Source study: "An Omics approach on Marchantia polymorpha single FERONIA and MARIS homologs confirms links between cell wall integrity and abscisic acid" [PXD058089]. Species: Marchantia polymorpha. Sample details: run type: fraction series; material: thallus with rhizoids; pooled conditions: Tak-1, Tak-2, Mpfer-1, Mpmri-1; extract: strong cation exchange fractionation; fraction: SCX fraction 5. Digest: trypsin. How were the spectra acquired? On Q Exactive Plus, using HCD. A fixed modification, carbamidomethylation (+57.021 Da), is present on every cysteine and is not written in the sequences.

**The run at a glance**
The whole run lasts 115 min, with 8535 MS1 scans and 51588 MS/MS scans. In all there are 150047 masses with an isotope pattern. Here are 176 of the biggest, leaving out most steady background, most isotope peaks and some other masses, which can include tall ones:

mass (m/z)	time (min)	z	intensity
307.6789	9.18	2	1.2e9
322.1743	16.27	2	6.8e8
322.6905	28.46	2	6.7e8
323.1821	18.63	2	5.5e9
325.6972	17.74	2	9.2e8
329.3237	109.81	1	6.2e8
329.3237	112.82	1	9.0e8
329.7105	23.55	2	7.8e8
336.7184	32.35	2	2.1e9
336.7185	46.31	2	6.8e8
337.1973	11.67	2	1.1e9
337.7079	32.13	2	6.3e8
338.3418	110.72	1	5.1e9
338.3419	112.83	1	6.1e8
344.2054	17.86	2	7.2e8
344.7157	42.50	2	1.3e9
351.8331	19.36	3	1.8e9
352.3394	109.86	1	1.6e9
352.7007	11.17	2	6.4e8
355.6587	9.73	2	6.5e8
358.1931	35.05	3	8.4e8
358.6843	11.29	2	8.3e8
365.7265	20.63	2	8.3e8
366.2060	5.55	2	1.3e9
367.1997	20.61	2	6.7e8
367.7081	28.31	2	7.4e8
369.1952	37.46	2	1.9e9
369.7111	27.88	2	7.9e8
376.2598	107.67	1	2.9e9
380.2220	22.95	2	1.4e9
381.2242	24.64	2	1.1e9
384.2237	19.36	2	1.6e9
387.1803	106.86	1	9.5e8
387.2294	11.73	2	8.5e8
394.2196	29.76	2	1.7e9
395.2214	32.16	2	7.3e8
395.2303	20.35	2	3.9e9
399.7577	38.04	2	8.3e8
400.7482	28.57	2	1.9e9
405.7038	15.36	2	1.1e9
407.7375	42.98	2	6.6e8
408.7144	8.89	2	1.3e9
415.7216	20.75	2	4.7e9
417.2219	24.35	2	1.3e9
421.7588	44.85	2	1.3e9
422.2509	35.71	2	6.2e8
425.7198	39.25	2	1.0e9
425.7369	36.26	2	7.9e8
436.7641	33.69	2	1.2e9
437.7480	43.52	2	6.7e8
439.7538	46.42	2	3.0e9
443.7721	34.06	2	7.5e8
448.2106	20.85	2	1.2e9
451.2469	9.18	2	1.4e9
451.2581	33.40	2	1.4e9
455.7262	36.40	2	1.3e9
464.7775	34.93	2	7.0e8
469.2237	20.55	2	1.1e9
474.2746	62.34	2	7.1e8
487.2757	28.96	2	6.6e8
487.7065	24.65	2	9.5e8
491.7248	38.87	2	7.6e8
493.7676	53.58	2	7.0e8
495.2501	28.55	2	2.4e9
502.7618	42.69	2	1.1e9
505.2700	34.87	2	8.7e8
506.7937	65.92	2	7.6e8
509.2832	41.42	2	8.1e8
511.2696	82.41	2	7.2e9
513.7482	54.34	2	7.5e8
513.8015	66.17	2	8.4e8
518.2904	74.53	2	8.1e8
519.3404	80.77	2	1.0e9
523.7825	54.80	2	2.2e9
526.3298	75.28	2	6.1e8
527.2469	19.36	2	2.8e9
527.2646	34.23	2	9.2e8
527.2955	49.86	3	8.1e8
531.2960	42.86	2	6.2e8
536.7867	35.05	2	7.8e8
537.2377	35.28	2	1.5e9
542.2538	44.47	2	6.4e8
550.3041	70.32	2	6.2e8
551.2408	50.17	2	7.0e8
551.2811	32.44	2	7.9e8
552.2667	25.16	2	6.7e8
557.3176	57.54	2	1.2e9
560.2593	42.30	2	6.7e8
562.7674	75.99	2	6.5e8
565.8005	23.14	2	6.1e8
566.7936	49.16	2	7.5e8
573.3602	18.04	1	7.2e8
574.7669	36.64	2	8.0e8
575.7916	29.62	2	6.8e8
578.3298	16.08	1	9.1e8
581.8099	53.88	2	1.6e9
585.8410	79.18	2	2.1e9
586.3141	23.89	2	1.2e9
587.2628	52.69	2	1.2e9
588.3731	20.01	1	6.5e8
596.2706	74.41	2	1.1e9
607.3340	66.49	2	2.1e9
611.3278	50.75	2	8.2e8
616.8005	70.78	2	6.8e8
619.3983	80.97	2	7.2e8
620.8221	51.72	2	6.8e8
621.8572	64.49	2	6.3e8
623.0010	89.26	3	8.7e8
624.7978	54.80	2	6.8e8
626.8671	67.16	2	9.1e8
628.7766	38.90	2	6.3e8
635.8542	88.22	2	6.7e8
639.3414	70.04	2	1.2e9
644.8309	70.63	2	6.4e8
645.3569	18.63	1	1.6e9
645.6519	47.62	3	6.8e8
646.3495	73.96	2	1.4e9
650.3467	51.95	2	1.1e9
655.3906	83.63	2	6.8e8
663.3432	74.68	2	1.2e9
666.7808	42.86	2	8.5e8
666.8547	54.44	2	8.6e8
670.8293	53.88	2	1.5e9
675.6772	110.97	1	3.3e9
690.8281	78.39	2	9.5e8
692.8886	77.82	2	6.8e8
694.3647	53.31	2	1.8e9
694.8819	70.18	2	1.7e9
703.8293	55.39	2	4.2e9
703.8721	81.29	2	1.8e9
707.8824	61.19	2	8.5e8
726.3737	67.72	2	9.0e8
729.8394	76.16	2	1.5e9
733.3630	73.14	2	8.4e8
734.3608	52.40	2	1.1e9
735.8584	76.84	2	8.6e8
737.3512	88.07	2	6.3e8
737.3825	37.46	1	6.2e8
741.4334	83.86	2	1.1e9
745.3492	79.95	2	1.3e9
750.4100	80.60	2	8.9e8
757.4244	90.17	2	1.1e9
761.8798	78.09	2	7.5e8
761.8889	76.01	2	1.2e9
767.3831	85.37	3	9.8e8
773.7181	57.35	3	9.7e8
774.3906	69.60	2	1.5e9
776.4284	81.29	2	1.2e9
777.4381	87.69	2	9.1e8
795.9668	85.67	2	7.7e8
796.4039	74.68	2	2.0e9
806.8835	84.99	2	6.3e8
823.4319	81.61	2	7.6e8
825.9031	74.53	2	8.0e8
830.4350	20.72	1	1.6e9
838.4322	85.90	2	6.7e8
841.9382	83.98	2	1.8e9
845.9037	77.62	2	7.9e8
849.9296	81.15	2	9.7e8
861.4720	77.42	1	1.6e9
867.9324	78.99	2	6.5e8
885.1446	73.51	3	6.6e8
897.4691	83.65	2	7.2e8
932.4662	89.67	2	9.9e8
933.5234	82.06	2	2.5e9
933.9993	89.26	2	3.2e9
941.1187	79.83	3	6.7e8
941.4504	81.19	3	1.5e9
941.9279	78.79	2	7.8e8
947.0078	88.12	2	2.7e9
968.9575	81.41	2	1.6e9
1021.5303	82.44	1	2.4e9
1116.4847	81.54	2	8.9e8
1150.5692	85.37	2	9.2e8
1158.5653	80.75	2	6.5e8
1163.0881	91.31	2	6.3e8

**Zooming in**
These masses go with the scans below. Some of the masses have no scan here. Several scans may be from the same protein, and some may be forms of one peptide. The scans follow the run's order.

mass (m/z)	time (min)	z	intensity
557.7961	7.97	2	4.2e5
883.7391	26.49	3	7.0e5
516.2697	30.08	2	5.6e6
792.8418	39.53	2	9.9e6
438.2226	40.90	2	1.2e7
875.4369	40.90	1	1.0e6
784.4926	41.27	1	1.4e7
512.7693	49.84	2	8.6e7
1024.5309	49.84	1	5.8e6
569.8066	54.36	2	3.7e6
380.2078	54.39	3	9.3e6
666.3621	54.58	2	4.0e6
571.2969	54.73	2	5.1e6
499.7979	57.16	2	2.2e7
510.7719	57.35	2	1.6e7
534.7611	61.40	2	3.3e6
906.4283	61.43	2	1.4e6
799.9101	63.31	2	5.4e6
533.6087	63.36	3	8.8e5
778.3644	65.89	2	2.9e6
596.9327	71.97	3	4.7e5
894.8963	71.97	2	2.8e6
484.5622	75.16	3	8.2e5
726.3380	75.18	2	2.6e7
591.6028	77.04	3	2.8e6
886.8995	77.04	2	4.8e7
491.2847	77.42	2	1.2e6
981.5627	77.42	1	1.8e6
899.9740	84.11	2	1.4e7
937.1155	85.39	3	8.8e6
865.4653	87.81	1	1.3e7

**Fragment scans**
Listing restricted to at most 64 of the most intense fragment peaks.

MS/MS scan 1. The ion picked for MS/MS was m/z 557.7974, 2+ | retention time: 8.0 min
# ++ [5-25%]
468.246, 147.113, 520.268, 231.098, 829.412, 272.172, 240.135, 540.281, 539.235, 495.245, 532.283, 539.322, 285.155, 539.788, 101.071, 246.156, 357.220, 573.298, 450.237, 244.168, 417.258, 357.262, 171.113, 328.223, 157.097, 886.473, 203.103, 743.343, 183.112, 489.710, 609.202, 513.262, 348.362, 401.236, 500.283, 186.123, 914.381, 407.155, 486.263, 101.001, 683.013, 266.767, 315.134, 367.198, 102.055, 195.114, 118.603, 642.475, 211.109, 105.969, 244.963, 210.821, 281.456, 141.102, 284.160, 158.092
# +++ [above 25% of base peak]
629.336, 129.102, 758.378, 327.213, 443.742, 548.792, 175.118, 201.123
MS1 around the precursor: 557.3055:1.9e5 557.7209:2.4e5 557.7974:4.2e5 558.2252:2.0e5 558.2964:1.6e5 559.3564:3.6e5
Candidate peptides: {"EVKEPTQQR": "strong"}
Ions assigned: {"y1": 175.118, "y4": 532.283, "y5": 629.336, "y6": 758.378, "y7": 886.473, "y7^2": 443.742, "b4": 486.263, "y1-NH3": 158.092, "b2-H2O": 211.109, "b4-H2O": 468.246, "a1": 102.055, "a2": 201.123, "p-H2O^2": 548.792, "imm(Q)": 101.071}

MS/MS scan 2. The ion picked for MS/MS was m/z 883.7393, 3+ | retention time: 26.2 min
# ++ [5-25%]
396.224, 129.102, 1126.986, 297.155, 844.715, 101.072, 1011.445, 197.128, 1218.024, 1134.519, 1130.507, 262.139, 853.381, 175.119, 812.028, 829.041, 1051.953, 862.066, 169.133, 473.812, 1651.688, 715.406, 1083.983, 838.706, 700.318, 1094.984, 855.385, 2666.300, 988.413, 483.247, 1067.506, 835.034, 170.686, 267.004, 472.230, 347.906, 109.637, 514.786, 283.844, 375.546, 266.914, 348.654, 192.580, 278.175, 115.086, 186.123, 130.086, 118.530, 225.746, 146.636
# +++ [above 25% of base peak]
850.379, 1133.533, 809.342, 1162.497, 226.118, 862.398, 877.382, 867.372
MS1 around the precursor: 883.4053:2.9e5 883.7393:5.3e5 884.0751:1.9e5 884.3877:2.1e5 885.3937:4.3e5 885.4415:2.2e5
Candidate peptides: no confident match

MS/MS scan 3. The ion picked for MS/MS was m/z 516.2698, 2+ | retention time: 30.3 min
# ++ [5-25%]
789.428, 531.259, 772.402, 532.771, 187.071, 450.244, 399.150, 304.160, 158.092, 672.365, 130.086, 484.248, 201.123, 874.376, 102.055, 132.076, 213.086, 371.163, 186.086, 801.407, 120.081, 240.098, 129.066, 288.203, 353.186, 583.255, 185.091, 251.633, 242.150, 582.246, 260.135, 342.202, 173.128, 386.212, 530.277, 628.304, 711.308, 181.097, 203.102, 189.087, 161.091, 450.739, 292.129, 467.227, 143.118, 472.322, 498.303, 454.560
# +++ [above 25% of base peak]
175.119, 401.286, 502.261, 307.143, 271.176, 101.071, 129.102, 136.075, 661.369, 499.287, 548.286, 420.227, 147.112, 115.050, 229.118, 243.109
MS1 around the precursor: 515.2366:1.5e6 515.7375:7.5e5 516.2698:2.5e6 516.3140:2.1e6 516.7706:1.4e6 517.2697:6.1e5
Candidate peptides: {"GGQQIQLCK": "very strong"}
Ions assigned: {"y1": 147.112, "y2": 307.143, "y3": 420.227, "y4": 548.286, "y5": 661.369, "y6": 789.428, "b2": 115.050, "b3": 243.109, "b4": 371.163, "b5": 484.248, "y1-H2O": 129.102, "y1-NH3": 130.086, "y4-H2O": 530.277, "y4-NH3": 531.259, "y6-NH3": 772.402, "b5-NH3": 467.227, "imm(Q)": 101.071}

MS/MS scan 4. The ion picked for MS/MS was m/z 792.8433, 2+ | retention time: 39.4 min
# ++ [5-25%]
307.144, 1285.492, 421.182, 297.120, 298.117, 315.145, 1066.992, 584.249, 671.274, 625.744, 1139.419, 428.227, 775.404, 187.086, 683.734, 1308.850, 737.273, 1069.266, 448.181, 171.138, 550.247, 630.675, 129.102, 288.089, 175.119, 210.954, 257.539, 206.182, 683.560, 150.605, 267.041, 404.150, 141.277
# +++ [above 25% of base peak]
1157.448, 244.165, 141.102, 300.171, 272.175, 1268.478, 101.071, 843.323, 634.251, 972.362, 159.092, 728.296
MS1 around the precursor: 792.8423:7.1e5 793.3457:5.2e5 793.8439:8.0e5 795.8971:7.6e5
Candidate peptides: {"IWQGQEDGSYNCK": "very strong"}
Ions assigned: {"y2": 307.144, "y3": 421.182, "y4": 584.249, "y5": 671.274, "y6": 728.296, "y7": 843.323, "y8": 972.362, "y10": 1157.448, "y11": 1285.492, "b2": 300.171, "b3": 428.227, "y1-H2O": 129.102, "y3-NH3": 404.150, "y10-H2O": 1139.419, "y11-NH3": 1268.478, "y11-H2O^2": 634.251, "a2": 272.175, "WQ internal": 315.145, "imm(Q)": 101.071, "imm(W)": 159.092}

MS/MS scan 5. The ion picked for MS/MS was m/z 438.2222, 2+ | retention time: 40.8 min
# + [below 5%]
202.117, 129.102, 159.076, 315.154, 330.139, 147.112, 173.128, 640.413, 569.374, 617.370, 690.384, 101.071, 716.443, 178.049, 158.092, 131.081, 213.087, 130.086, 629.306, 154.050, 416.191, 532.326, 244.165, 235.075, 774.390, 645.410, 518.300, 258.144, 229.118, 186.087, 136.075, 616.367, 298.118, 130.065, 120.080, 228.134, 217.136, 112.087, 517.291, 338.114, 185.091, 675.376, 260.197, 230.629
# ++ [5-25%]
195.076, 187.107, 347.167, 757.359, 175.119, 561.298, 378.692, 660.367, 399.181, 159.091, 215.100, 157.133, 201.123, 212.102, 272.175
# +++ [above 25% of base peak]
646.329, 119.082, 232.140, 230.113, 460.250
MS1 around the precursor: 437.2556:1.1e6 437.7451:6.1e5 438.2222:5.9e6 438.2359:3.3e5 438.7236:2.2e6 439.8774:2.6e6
Candidate peptides: {"TQWLDGR": "very strong"}
Ions assigned: {"y1": 175.119, "y2": 232.140, "y3": 347.167, "y4": 460.250, "y4^2": 230.629, "y5": 646.329, "y6": 774.390, "b2": 230.113, "b3": 416.191, "y1-NH3": 158.092, "y3-NH3": 330.139, "y5-NH3": 629.306, "y5-NH3^2": 315.154, "y6-NH3": 757.359, "y6-H2O^2": 378.692, "b2-H2O": 212.102, "b2-NH3": 213.087, "a2": 202.117, "LD-CO internal": 201.123, "LD internal": 229.118, "imm(Q)": 101.071, "imm(R-NH3)": 112.087, "imm(W)": 159.091}

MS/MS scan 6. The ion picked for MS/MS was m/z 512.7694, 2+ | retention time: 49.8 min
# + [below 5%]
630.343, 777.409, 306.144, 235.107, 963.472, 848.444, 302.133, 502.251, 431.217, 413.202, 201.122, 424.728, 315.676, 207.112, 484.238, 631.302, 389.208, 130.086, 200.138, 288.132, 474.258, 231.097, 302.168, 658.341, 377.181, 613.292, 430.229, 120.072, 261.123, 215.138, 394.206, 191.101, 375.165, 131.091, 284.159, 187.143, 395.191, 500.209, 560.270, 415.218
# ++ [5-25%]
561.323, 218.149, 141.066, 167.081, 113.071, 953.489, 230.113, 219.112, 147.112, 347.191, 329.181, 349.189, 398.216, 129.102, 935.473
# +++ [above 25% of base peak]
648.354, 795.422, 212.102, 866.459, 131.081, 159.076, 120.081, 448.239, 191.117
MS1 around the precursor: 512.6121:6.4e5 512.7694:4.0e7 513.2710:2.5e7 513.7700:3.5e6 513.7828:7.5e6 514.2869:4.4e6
Candidate peptides: {"ASAFSLTEAK": "very strong"}
Ions assigned: {"y1": 147.112, "y2": 218.149, "y3": 347.191, "y4": 448.239, "y5": 561.323, "y6": 648.354, "y7": 795.422, "y7^2": 398.216, "y8": 866.459, "y9": 953.489, "b2": 159.076, "b3": 230.113, "b4": 377.181, "y1-H2O": 129.102, "y1-NH3": 130.086, "y2-H2O": 200.138, "y2-NH3": 201.122, "y3-H2O": 329.181, "y4-H2O": 430.229, "y4-NH3": 431.217, "y6-H2O": 630.343, "y6-H2O^2": 315.676, "y7-H2O": 777.409, "y7-H2O^2": 389.208, "y8-H2O": 848.444, "y8-H2O^2": 424.728, "y9-H2O": 935.473, "b2-H2O": 141.066, "b3-H2O": 212.102, "a2": 131.081, "LT-CO internal": 187.143, "AF-CO internal": 191.117, "FS-CO internal": 207.112, "LT internal": 215.138, "AF internal": 219.112, "TE internal": 231.097, "FS internal": 235.107, "SLT-H2O internal": 284.159, "SAF-H2O internal": 288.132, "TEA internal": 302.133, "SLT internal": 302.168, "SAF internal": 306.144, "LTEA internal": 415.218, "imm(F)": 120.081}

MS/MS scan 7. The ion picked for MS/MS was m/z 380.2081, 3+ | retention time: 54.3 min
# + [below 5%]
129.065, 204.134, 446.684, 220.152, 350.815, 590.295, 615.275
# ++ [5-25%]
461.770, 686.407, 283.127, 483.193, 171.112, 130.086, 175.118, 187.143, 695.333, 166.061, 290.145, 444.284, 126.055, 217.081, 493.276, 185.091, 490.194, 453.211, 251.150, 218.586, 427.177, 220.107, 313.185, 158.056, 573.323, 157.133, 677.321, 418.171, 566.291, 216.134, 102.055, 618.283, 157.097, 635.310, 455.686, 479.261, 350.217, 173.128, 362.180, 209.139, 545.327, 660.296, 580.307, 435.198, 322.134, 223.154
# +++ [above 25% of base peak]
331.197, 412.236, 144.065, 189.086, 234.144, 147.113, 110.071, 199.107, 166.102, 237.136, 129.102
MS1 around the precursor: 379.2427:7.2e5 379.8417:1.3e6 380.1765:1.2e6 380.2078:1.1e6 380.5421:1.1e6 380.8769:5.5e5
Candidate peptides: {"DTVHLEIPSK": "very strong"}
Ions assigned: {"y1": 147.113, "y2": 234.144, "y3": 331.197, "y3^2": 166.102, "y4": 444.284, "y5": 573.323, "y6": 686.407, "y7^2": 412.236, "y8^2": 461.770, "b2": 217.081, "b4": 453.211, "b5": 566.291, "b6": 695.333, "y1-H2O": 129.102, "y1-NH3": 130.086, "y2-H2O": 216.134, "y3-H2O": 313.185, "y3-H2O^2": 157.097, "b4-H2O": 435.198, "b6-H2O": 677.321, "a2": 189.086, "PS internal": 185.091, "VH-CO internal": 209.139, "HL-CO internal": 223.154, "VH internal": 237.136, "HL internal": 251.150, "VHL internal": 350.217, "VHLE internal": 479.261, "HLEI internal": 493.276, "imm(E)": 102.055, "imm(H)": 110.071}

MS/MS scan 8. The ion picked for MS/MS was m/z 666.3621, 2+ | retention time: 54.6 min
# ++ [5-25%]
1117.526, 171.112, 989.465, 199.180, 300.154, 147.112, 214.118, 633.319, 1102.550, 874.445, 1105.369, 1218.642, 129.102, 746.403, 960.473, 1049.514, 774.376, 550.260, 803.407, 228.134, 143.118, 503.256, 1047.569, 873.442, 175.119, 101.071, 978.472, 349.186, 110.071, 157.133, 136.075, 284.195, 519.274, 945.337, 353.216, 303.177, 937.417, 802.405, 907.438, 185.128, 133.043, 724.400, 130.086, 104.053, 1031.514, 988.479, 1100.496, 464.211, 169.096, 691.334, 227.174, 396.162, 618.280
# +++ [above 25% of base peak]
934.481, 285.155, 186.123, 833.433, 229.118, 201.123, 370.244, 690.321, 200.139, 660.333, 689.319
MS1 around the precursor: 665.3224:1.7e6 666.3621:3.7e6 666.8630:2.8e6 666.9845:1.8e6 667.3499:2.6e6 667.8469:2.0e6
Candidate peptides: {"IGNITSLNGSEVK": "very strong"}
Ions assigned: {"y1": 147.112, "y5": 519.274, "y6": 633.319, "y7": 746.403, "y8": 833.433, "y9": 934.481, "y10": 1047.569, "b2": 171.112, "b3": 285.155, "y1-H2O": 129.102, "y1-NH3": 130.086, "a2": 143.118}
Probably mixed in: GILAADESTGTIGK (2+, m/z 666.85): b3 284.195, y9 907.438, y10 978.472, y11 1049.514

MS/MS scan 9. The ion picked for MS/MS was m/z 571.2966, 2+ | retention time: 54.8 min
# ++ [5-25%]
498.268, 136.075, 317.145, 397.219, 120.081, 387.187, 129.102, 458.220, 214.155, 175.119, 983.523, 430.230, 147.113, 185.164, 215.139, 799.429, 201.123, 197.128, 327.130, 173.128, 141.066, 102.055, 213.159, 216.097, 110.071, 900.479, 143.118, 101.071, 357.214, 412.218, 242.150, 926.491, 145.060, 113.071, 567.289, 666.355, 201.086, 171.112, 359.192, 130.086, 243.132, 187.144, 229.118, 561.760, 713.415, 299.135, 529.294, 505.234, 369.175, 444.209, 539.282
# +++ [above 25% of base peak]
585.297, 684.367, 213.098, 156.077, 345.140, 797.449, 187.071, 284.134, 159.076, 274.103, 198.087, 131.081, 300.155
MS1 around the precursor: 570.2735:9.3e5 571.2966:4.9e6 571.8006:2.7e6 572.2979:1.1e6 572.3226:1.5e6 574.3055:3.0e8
Candidate peptides: {"ASGEIVSTLAGH": "very strong"}
Ions assigned: {"y1": 156.077, "y2": 213.098, "y3": 284.134, "y4": 397.219, "y5": 498.268, "y6": 585.297, "y7": 684.367, "y8": 797.449, "y9": 926.491, "y10": 983.523, "b2": 159.076, "b3": 216.097, "b4": 345.140, "b5": 458.220, "y6-H2O": 567.289, "y7-H2O": 666.355, "b2-H2O": 141.066, "b3-H2O": 198.087, "b4-H2O": 327.130, "b6-H2O": 539.282, "a2": 131.081, "a4": 317.145, "a5": 430.230, "SG internal": 145.060, "IV-CO internal": 185.164, "GE internal": 187.071, "TL-CO internal": 187.144, "TL-H2O internal": 197.128, "IV internal": 213.159, "TL internal": 215.139, "LAG internal": 242.150, "EI internal": 243.132, "SGE internal": 274.103, "GEI internal": 300.155, "SGEI internal": 387.187, "imm(E)": 102.055, "imm(H)": 110.071}

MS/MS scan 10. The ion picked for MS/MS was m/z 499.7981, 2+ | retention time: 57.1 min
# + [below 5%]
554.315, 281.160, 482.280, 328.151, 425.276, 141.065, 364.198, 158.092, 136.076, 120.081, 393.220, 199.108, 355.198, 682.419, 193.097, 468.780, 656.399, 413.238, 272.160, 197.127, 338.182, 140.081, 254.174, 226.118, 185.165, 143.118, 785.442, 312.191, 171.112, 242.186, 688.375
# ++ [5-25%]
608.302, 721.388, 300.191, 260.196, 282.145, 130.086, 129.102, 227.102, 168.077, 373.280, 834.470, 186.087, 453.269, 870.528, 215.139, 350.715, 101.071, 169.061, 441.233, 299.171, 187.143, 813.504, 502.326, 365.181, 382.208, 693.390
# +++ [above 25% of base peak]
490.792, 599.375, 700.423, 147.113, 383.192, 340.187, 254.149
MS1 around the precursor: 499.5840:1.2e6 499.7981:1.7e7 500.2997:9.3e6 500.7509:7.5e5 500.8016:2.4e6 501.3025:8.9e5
Candidate peptides: {"QGITPEIIK": "very strong"}
Ions assigned: {"y1": 147.113, "y2": 260.196, "y3": 373.280, "y4": 502.326, "y5": 599.375, "y5^2": 300.191, "y6": 700.423, "y6^2": 350.715, "y7": 813.504, "y8": 870.528, "b2": 186.087, "b3": 299.171, "y1-H2O": 129.102, "y1-NH3": 130.086, "y2-H2O": 242.186, "y6-H2O": 682.419, "b2-H2O": 168.077, "b2-NH3": 169.061, "b3-H2O": 281.160, "b3-NH3": 282.145, "b4-H2O": 382.208, "b4-NH3": 383.192, "b6-H2O": 608.302, "b7-H2O": 721.388, "b8-H2O": 834.470, "a1": 101.071, "a2": 158.092, "p-H2O^2": 490.792, "GI-CO internal": 143.118, "GI internal": 171.112, "IT-CO internal": 187.143, "IT-H2O internal": 197.127, "TP internal": 199.108, "IT internal": 215.139, "PE internal": 227.102, "GIT-H2O internal": 254.149, "GIT internal": 272.160, "ITP internal": 312.191, "TPE internal": 328.151, "PEI internal": 340.187, "ITPE internal": 441.233, "PEII internal": 453.269}

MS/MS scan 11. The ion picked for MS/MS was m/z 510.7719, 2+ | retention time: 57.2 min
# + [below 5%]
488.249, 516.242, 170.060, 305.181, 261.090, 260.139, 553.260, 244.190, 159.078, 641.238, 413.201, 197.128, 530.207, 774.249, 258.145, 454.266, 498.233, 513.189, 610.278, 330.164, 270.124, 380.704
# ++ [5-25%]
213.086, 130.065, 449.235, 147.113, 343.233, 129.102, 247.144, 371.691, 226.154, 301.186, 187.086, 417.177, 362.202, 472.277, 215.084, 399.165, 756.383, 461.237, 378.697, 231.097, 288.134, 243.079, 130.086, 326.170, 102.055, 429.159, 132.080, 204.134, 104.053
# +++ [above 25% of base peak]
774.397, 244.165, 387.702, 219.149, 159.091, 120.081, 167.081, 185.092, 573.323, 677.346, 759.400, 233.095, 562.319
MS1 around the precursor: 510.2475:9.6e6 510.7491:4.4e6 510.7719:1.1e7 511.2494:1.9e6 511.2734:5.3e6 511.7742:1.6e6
Candidate peptides: {"VFPDLSGTGK": "very strong"}
Ions assigned: {"y1": 147.113, "y2": 204.134, "y3": 305.181, "y4": 362.202, "y5": 449.235, "y6": 562.319, "y7": 677.346, "y8": 774.397, "y8^2": 387.702, "y9^2": 461.237, "b2": 247.144, "y1-H2O": 129.102, "y1-NH3": 130.086, "y8-H2O": 756.383, "y8-H2O^2": 378.697, "a2": 219.149, "GT internal": 159.078, "PD-CO internal": 185.092, "PD internal": 213.086, "LSG internal": 258.145, "PDL internal": 326.170, "PDLS internal": 413.201, "imm(F)": 120.081}
Probably mixed in: EMWTEVPK (2+, m/z 510.25): y2 244.165, b2 261.090, y3 343.233, y4 472.277, y5 573.323, y6 759.400

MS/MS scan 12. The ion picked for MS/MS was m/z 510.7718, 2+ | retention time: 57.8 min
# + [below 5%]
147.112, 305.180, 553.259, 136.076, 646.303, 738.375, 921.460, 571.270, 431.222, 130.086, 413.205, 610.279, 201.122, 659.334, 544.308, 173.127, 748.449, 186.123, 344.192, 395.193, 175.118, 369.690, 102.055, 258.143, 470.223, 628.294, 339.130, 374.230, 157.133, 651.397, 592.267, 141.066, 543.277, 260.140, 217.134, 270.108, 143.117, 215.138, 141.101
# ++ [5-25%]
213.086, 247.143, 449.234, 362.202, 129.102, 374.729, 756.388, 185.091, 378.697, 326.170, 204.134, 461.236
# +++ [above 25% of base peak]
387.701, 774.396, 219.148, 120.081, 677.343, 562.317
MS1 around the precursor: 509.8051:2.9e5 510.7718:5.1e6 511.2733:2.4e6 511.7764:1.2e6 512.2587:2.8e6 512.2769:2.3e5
Same precursor as scan 11. Recurring here: scan 11's y3, y4, y5, y6, y7, y8, y8^2 and y9^2.
Candidate peptides: {"VFPDLSGTGK": "very strong"}
Ions assigned: {"y1": 147.112, "y2": 204.134, "y3": 305.180, "y4": 362.202, "y5": 449.234, "y6": 562.317, "y7": 677.343, "y8": 774.396, "y8^2": 387.701, "y9": 921.460, "y9^2": 461.236, "b2": 247.143, "b3": 344.192, "b6": 659.334, "y1-H2O": 129.102, "y1-NH3": 130.086, "y2-H2O": 186.123, "y5-H2O": 431.222, "y6-H2O": 544.308, "y8-H2O": 756.388, "y8-H2O^2": 378.697, "a2": 219.148, "LS-CO internal": 173.127, "PD-CO internal": 185.091, "LS internal": 201.122, "PD internal": 213.086, "LSG internal": 258.143, "PDL internal": 326.170, "PDLSG internal": 470.223, "PDLSGT internal": 571.270, "imm(F)": 120.081}

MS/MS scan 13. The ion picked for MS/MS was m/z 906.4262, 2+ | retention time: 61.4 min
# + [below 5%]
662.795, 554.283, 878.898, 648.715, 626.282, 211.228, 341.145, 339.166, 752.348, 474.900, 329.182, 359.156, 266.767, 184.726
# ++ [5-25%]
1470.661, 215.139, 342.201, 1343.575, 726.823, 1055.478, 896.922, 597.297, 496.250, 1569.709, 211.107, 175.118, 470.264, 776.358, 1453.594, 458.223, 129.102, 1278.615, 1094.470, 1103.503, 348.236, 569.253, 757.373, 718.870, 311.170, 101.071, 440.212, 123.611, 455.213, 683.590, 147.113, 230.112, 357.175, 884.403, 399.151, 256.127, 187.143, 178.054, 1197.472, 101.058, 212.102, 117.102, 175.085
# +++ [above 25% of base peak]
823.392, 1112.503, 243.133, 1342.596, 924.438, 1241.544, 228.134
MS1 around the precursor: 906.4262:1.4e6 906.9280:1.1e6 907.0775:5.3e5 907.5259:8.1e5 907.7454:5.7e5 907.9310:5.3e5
Candidate peptides: {"IEVQTEGMTPETGTYR": "very strong"}
Ions assigned: {"y1": 175.118, "y4": 496.250, "y5": 597.297, "y7": 823.392, "y8": 924.438, "y9": 1055.478, "y10": 1112.503, "y11": 1241.544, "y12": 1342.596, "y13": 1470.661, "y14": 1569.709, "b2": 243.133, "b3": 342.201, "b4": 470.264, "b7": 757.373, "y12-H2O^2": 662.795, "y13-H2O^2": 726.823, "y14-H2O^2": 776.358, "b5-NH3": 554.283, "a2": 215.139, "QT-H2O internal": 212.102, "VQ internal": 228.134, "QT internal": 230.112, "VQT-H2O internal": 311.170, "VQT internal": 329.182, "EVQ-H2O internal": 339.166, "QTE-H2O internal": 341.145, "EVQ internal": 357.175, "QTE internal": 359.156, "EVQT internal": 458.223, "imm(Q)": 101.071}

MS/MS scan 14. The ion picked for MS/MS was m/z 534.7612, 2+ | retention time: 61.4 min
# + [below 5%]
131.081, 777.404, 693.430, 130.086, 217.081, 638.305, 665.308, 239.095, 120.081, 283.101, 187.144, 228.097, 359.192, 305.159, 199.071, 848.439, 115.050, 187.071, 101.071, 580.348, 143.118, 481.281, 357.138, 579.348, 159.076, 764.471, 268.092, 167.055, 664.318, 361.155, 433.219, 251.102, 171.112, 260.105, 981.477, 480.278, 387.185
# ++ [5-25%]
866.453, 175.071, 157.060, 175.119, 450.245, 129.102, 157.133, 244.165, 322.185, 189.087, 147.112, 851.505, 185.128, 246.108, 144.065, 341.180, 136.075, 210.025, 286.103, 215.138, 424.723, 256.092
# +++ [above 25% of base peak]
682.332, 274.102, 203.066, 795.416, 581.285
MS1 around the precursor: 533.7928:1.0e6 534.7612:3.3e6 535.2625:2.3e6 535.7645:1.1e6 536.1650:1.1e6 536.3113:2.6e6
Candidate peptides: {"SDALTMQFR": "very strong"}
Ions assigned: {"y1": 175.119, "y2": 322.185, "y3": 450.245, "y4": 581.285, "y5": 682.332, "y6": 795.416, "y7": 866.453, "y8": 981.477, "b2": 203.066, "b3": 274.102, "b4": 387.185, "y2-NH3": 305.159, "y3-NH3": 433.219, "y5-H2O": 664.318, "y5-NH3": 665.308, "y6-H2O": 777.404, "y7-H2O": 848.439, "y7-H2O^2": 424.723, "b3-H2O": 256.092, "a2": 175.071, "a3": 246.108, "a4": 359.192, "AL-CO internal": 157.133, "DA-CO internal": 159.076, "AL internal": 185.128, "DA internal": 187.071, "LT-CO internal": 187.144, "LT internal": 215.138, "MQ internal": 260.105, "TMQ internal": 361.155, "imm(Q)": 101.071, "imm(F)": 120.081}

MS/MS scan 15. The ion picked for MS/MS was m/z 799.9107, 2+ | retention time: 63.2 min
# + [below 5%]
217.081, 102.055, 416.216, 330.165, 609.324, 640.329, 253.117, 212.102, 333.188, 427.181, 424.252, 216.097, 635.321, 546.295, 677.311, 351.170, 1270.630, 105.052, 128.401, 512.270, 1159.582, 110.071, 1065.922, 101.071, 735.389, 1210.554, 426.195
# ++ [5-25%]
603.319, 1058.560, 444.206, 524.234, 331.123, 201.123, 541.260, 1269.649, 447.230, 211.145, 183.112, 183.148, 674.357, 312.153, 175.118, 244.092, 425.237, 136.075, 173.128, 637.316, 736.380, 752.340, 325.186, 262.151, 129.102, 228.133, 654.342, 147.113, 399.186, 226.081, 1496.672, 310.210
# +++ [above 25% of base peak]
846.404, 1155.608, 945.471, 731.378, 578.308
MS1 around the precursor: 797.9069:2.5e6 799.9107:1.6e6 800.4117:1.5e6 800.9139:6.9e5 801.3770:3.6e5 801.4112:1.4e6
Candidate peptides: {"LSENPLVDGAGVNASR": "very strong"}
Ions assigned: {"y1": 175.118, "y2": 262.151, "y3": 333.188, "y4": 447.230, "y5": 546.295, "y6": 603.319, "y7": 674.357, "y8": 731.378, "y9": 846.404, "y10": 945.471, "y11": 1058.560, "y12": 1155.608, "y12^2": 578.308, "y13": 1269.649, "b2": 201.123, "b3": 330.165, "b4": 444.206, "b5": 541.260, "b6": 654.342, "b2-H2O": 183.112, "b3-H2O": 312.153, "b4-H2O": 426.195, "b4-NH3": 427.181, "b5-NH3": 524.234, "b6-NH3": 637.316, "b7-NH3": 736.380, "a2": 173.128, "a4": 416.216, "PL-CO internal": 183.148, "PL internal": 211.145, "NP internal": 212.102, "EN-CO internal": 216.097, "SE internal": 217.081, "EN-H2O internal": 226.081, "AGV internal": 228.133, "EN internal": 244.092, "PLV internal": 310.210, "NPL internal": 325.186, "SEN internal": 331.123, "NPLV internal": 424.252, "PLVD internal": 425.237, "imm(E)": 102.055}

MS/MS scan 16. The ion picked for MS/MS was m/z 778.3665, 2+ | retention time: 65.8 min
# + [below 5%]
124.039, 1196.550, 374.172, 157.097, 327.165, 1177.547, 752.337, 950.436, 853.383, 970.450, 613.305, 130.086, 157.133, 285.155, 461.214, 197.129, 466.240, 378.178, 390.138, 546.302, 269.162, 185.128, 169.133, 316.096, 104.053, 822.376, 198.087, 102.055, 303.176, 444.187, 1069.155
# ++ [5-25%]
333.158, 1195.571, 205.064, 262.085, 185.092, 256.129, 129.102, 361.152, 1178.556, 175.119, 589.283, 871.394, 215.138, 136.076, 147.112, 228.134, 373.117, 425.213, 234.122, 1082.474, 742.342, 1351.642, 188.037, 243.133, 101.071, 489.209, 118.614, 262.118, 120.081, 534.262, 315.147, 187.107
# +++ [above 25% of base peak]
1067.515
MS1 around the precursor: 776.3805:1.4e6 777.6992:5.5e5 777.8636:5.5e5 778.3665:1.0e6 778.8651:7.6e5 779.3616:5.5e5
Candidate peptides: {"GM(+15.99)GVQPVEEFYQR": "very strong"}
Ions assigned: {"y1": 175.119, "y2": 303.176, "y3": 466.240, "y4": 613.305, "y5": 742.342, "y6": 871.394, "y7": 970.450, "y8": 1067.515, "y8^2": 534.262, "y9": 1195.571, "y11": 1351.642, "b2": 205.064, "b3": 262.085, "b4": 361.152, "b5": 489.209, "y6-H2O": 853.383, "y9-H2O": 1177.547, "y9-NH3": 1178.556, "y9-H2O^2": 589.283, "b3-CH4SO": 198.087, "b5-CH4SO": 425.213, "a4": 333.158, "a5": 461.214, "GV-CO internal": 129.102, "GV internal": 157.097, "PV-CO internal": 169.133, "PV internal": 197.129, "VQ internal": 228.134, "GVQ internal": 285.155, "imm(Q)": 101.071, "imm(E)": 102.055, "imm(M)": 104.053, "imm(F)": 120.081, "imm(Y)": 136.076}

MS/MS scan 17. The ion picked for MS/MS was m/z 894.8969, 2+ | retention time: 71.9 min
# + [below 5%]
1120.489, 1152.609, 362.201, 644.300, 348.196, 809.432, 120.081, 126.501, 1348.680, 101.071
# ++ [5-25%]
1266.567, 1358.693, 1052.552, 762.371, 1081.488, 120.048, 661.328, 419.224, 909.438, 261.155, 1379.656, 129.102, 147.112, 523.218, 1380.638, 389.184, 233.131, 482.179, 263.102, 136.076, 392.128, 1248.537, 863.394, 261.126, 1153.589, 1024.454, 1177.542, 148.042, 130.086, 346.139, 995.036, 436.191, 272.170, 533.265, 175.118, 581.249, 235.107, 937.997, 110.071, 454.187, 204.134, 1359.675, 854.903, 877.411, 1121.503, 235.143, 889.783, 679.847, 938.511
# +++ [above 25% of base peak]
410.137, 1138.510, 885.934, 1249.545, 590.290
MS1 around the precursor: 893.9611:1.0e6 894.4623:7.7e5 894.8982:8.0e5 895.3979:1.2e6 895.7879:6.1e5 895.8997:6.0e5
Candidate peptides: {"DFM(+15.99)IQGGDFTAGNGTGGK": "very strong"}
Ions assigned: {"y1": 147.112, "y2": 204.134, "y3": 261.155, "y4": 362.201, "y5": 419.224, "y6": 533.265, "y7": 590.290, "y8": 661.328, "y9": 762.371, "y10": 909.438, "y12": 1081.488, "y13": 1138.510, "y14": 1266.567, "y15": 1379.656, "b2": 263.102, "b3": 410.137, "b4": 523.218, "y1-H2O": 129.102, "y1-NH3": 130.086, "y8-NH3": 644.300, "y13-H2O": 1120.489, "y14-NH3": 1249.545, "b3-CH4SO": 346.139, "b3-H2O": 392.128, "a2": 235.107, "M(+15.99)I-CO internal": 233.131, "M(+15.99)I internal": 261.126, "M(+15.99)IQ internal": 389.184, "imm(Q)": 101.071, "imm(F)": 120.081}

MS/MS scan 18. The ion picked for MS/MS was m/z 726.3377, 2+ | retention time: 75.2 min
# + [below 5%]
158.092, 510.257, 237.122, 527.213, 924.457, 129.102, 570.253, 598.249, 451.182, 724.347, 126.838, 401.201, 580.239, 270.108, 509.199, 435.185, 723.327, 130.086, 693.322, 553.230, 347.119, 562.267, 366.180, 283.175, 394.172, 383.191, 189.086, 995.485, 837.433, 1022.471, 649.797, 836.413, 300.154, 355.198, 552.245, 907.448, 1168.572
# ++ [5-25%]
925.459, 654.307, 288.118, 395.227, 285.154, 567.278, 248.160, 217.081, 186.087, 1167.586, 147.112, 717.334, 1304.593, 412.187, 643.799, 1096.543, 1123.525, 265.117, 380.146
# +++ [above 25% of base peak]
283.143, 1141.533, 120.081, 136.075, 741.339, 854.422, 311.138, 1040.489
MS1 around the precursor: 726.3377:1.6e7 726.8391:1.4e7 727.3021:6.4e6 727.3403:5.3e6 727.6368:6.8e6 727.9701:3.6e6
Candidate peptides: {"FYTDALSSGDFTK": "very strong"}
Ions assigned: {"y1": 147.112, "y2": 248.160, "y3": 395.227, "y4": 510.257, "y5": 567.278, "y6": 654.307, "y7": 741.339, "y8": 854.422, "y9": 925.459, "y10": 1040.489, "y11": 1141.533, "y12": 1304.593, "b2": 311.138, "b3": 412.187, "b4": 527.213, "b5": 598.249, "y1-H2O": 129.102, "y1-NH3": 130.086, "y7-H2O": 723.327, "y8-H2O": 836.413, "y9-H2O": 907.448, "y10-H2O": 1022.471, "y11-H2O": 1123.525, "y11-H2O^2": 562.267, "y12-H2O^2": 643.799, "b3-H2O": 394.172, "b4-H2O": 509.199, "b5-H2O": 580.239, "b6-H2O": 693.322, "a2": 283.143, "a5": 570.253, "p-H2O^2": 717.334, "TD-CO internal": 189.086, "TD internal": 217.081, "YT-CO internal": 237.122, "YT internal": 265.117, "TDA-H2O internal": 270.108, "TDA internal": 288.118, "DAL internal": 300.154, "SSGD internal": 347.119, "YTD internal": 380.146, "TDAL internal": 401.201, "YTDA internal": 451.182, "imm(F)": 120.081, "imm(Y)": 136.075}
Probably mixed in: NAVATASIFTAEEK (2+, m/z 726.37): b2 186.087, b3 285.154, y6 724.347, y7 837.433, y10 1096.543, y11 1167.586

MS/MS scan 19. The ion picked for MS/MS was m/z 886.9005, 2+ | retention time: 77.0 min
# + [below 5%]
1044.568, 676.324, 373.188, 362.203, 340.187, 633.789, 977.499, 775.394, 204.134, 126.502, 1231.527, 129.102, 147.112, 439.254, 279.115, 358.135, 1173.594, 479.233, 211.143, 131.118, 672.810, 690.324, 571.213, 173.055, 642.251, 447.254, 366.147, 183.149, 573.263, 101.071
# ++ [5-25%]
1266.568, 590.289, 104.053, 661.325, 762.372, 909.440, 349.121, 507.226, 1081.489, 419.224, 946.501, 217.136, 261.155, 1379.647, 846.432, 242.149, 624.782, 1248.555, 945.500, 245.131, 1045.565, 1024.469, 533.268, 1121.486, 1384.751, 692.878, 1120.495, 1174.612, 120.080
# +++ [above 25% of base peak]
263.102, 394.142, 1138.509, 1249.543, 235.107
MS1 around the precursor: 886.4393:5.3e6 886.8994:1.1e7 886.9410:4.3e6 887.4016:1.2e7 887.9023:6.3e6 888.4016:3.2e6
Against scan 17, the neutral mass is about 15.99 Da lighter. Shared peaks include that scan's y7, y8, y9, y10, y12, y13, y14 and y15. Shifted by that mass: that scan's b3 to 394.142, b4 to 507.226.
Candidate peptides: {"DFMIQGGDFTAGNGTGGK": "very strong"}
Ions assigned: {"y1": 147.112, "y2": 204.134, "y3": 261.155, "y4": 362.203, "y5": 419.224, "y6": 533.268, "y7": 590.289, "y8": 661.325, "y9": 762.372, "y10": 909.440, "y11": 1024.469, "y12": 1081.489, "y13": 1138.509, "y14": 1266.568, "y14^2": 633.789, "y15": 1379.647, "y15^2": 690.324, "b2": 263.102, "b3": 394.142, "b4": 507.226, "y1-H2O": 129.102, "y7-NH3": 573.263, "y13-H2O": 1120.495, "y13-NH3": 1121.486, "y14-H2O": 1248.555, "y14-NH3": 1249.543, "y14-H2O^2": 624.782, "a2": 235.107, "a3": 366.147, "a4": 479.233, "GD internal": 173.055, "MI-CO internal": 217.136, "IQ internal": 242.149, "MI internal": 245.131, "FM internal": 279.115, "QGGD internal": 358.135, "MIQ internal": 373.188, "imm(Q)": 101.071, "imm(M)": 104.053, "imm(F)": 120.080}

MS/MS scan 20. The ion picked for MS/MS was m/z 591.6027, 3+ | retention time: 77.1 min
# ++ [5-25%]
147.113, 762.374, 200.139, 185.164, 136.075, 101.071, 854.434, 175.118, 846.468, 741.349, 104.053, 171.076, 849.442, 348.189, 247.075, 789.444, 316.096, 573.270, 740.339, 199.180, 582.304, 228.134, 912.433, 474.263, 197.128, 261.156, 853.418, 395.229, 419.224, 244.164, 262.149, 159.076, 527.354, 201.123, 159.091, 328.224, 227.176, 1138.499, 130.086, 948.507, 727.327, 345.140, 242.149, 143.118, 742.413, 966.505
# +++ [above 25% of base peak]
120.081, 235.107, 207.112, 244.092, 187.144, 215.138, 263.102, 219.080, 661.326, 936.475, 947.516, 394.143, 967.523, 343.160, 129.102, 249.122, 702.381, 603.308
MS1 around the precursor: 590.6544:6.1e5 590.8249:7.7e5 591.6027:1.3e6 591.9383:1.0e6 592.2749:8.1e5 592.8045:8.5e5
The same neutral mass as scan 19, at another charge and at about the same time. The peaks in common include scan 19's b2, b3, y1, y3, y5, y8 and y9.
Candidate peptides: {"DFMIQGGDFTAGNGTGGK": "strong"}
Ions assigned: {"y1": 147.113, "y3": 261.156, "y5": 419.224, "y8": 661.326, "y9": 762.374, "b2": 263.102, "b3": 394.143, "y1-H2O": 129.102, "y1-NH3": 130.086, "a2": 235.107, "imm(Q)": 101.071, "imm(M)": 104.053, "imm(F)": 120.081}

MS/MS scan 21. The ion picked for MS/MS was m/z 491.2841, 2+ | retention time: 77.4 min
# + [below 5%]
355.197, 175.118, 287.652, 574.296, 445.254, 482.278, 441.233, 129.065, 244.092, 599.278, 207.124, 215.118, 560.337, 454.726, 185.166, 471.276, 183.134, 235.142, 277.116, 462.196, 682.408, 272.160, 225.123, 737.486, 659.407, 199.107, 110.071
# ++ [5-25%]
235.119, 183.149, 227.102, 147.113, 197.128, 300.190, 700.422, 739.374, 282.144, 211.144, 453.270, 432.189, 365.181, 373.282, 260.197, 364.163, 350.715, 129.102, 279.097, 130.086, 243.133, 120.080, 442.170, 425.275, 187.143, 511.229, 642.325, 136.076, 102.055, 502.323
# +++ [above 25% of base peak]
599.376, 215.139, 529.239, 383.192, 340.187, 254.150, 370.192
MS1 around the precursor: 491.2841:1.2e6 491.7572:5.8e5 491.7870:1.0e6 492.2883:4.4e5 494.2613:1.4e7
Against scan 10, this peptide measures about 17.03 Da lighter. Shared peaks include scan 10's y1, y2, y3, y4, y5, y5^2, y6 and y6^2. Shifted by that mass: that scan's b3 to 282.144.
Candidate peptides: {"(-17.03)-QGITPEIIK": "very strong"}
Ions assigned: {"y1": 147.113, "y2": 260.197, "y3": 373.282, "y4": 502.323, "y5": 599.376, "y5^2": 300.190, "y6": 700.422, "y6^2": 350.715, "b3": 282.144, "b4": 383.192, "y1-H2O": 129.102, "y1-NH3": 130.086, "y6-H2O": 682.408, "b4-H2O": 365.181, "a3": 254.150, "a4": 355.197, "p-H2O^2": 482.278, "GIT internal": 272.160, "PEI internal": 340.187, "ITPE internal": 441.233, "PEII internal": 453.270, "imm(E)": 102.055}

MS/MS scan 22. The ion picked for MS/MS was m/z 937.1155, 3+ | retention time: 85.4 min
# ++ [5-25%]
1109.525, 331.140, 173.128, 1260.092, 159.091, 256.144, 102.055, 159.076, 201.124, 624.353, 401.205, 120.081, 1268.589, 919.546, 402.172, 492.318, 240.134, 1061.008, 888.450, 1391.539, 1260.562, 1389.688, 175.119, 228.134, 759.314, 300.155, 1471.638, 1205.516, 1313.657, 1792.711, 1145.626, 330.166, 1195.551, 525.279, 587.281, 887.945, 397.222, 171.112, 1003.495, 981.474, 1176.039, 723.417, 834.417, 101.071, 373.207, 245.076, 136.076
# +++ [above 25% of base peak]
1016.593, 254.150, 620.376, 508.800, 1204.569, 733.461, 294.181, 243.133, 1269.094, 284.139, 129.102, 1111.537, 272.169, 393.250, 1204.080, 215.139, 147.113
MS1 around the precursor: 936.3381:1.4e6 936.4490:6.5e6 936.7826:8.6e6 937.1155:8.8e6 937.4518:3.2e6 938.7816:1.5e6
Candidate peptides: {"ASIEGETDTEKQ(+0.98)EDEEPWLGAVVFK with an M+1 precursor": "strong"}
Ions assigned: {"y1": 147.113, "y2": 294.181, "y3": 393.250, "y4": 492.318, "y6": 620.376, "y7": 733.461, "y8": 919.546, "y9": 1016.593, "y9^2": 508.800, "y10": 1145.626, "y12": 1389.688, "y15^2": 888.450, "y17^2": 1003.495, "y18^2": 1061.008, "y19^2": 1111.537, "y20^2": 1176.039, "y21^2": 1204.569, "y22^2": 1269.094, "b2": 159.076, "b4": 401.205, "b16": 1792.711, "y1-H2O": 129.102, "y21-H2O^2": 1195.551, "y22-H2O^2": 1260.092, "y22-NH3^2": 1260.562, "b3-H2O": 254.150, "b14-NH3^2": 759.314, "a4": 373.207, "LG internal": 171.112, "SI-CO internal": 173.128, "SI internal": 201.124, "IE-CO internal": 215.139, "GAV internal": 228.134, "IE internal": 243.133, "ED internal": 245.076, "PW-CO internal": 256.144, "PW internal": 284.139, "IEG internal": 300.155, "SIE internal": 330.166, "PWL internal": 397.222, "PWLGA internal": 525.279, "PWLGAV internal": 624.353, "imm(E)": 102.055, "imm(F)": 120.081, "imm(W)": 159.091}

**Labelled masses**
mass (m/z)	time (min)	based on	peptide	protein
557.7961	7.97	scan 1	EVKEPTQQR	Large ribosomal RNA subunit accumulation protein YceD (A0A176WKG1)
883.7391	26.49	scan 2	unassigned	-
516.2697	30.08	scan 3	GGQQIQLCK	V-type proton ATPase subunit D (A0AAF6AYR2)
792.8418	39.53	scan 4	IWQGQEDGSYNCK	Pre-mRNA-processing factor 19 (A0AAF6B7T1)
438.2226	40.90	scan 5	TQWLDGR	Peptidyl-prolyl cis-trans isomerase (A0A176VMJ6)
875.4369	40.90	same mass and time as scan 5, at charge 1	TQWLDGR	Peptidyl-prolyl cis-trans isomerase (A0A176VMJ6)
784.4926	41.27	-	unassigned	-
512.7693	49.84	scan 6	ASAFSLTEAK	V-type proton ATPase subunit D (A0AAF6AYR2)
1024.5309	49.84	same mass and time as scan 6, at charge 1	ASAFSLTEAK	V-type proton ATPase subunit D (A0AAF6AYR2)
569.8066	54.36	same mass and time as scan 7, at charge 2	DTVHLEIPSK	Large ribosomal RNA subunit accumulation protein YceD (A0A176WKG1)
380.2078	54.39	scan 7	DTVHLEIPSK	Large ribosomal RNA subunit accumulation protein YceD (A0A176WKG1)
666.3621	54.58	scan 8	IGNITSLNGSEVK	CAP-Gly domain-containing protein (A0AAF6BWL1)
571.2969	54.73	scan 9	ASGEIVSTLAGH	Pre-mRNA-processing factor 19 (A0AAF6B7T1)
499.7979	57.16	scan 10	QGITPEIIK	Pre-mRNA-processing factor 19 (A0AAF6B7T1)
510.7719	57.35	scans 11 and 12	VFPDLSGTGK	Pre-mRNA-processing factor 19 (A0AAF6B7T1)
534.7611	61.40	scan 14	SDALTMQFR	V-type proton ATPase subunit D (A0AAF6AYR2)
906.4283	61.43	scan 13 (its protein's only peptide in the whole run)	IEVQTEGMTPETGTYR	non-specific serine/threonine protein kinase (A0A176VJK3) (rests on one peptide)
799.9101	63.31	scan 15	LSENPLVDGAGVNASR	CAP-Gly domain-containing protein (A0AAF6BWL1)
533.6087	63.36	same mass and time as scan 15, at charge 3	LSENPLVDGAGVNASR	CAP-Gly domain-containing protein (A0AAF6BWL1)
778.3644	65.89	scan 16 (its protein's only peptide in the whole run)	GM(+15.99)GVQPVEEFYQR	EF-hand domain-containing protein (A0A176VP49) (rests on one peptide)
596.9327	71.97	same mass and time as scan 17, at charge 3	DFM(+15.99)IQGGDFTAGNGTGGK	Peptidyl-prolyl cis-trans isomerase (A0A176VMJ6)
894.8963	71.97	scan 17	DFM(+15.99)IQGGDFTAGNGTGGK	Peptidyl-prolyl cis-trans isomerase (A0A176VMJ6)
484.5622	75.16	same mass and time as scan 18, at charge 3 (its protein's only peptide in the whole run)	FYTDALSSGDFTK	N-acetyltransferase domain-containing protein (A0A176VWJ3) (rests on one peptide)
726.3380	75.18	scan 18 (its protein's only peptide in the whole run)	FYTDALSSGDFTK	N-acetyltransferase domain-containing protein (A0A176VWJ3) (rests on one peptide)
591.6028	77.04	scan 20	DFMIQGGDFTAGNGTGGK	Peptidyl-prolyl cis-trans isomerase (A0A176VMJ6)
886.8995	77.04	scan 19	DFMIQGGDFTAGNGTGGK	Peptidyl-prolyl cis-trans isomerase (A0A176VMJ6)
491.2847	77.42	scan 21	(-17.03)-QGITPEIIK	Pre-mRNA-processing factor 19 (A0AAF6B7T1)
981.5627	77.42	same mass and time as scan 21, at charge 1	(-17.03)-QGITPEIIK	Pre-mRNA-processing factor 19 (A0AAF6B7T1)
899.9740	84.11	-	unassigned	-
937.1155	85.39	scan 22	ASIEGETDTEKQ(+0.98)EDEEPWLGAVVFK with an M+1 precursor	Large ribosomal RNA subunit accumulation protein YceD (A0A176WKG1)
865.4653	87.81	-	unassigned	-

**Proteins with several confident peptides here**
- Scans 1, 7 and 22: 3 peptides of Large ribosomal RNA subunit accumulation protein YceD (AXG93_4689s1470, A0A176WKG1). These scans cover residues 86-110, 213-221 and 266-275 of its 333 residues.
- Scans 3, 6 and 14: 3 peptides of V-type proton ATPase subunit D (Mp_3g08620, A0AAF6AYR2). These scans cover residues 38-46, 65-74 and 130-138 of its 293 residues.
- Scans 4, 9, 10, 11, 12 and 21: 4 peptides of Pre-mRNA-processing factor 19 (Mp_4g08560, A0AAF6B7T1). These scans cover residues 170-178, 252-263, 290-302 and 477-486 of its 525 residues.
- Scans 5, 17, 19 and 20: 2 peptides of Peptidyl-prolyl cis-trans isomerase (AXG93_2024s1080, A0A176VMJ6). These scans cover residues 167-184 and 227-233 of its 274 residues.
- Scans 8 and 15: 2 peptides of CAP-Gly domain-containing protein (Mp_7g05910, A0AAF6BWL1). These scans cover residues 365-380 and 387-399 of its 629 residues.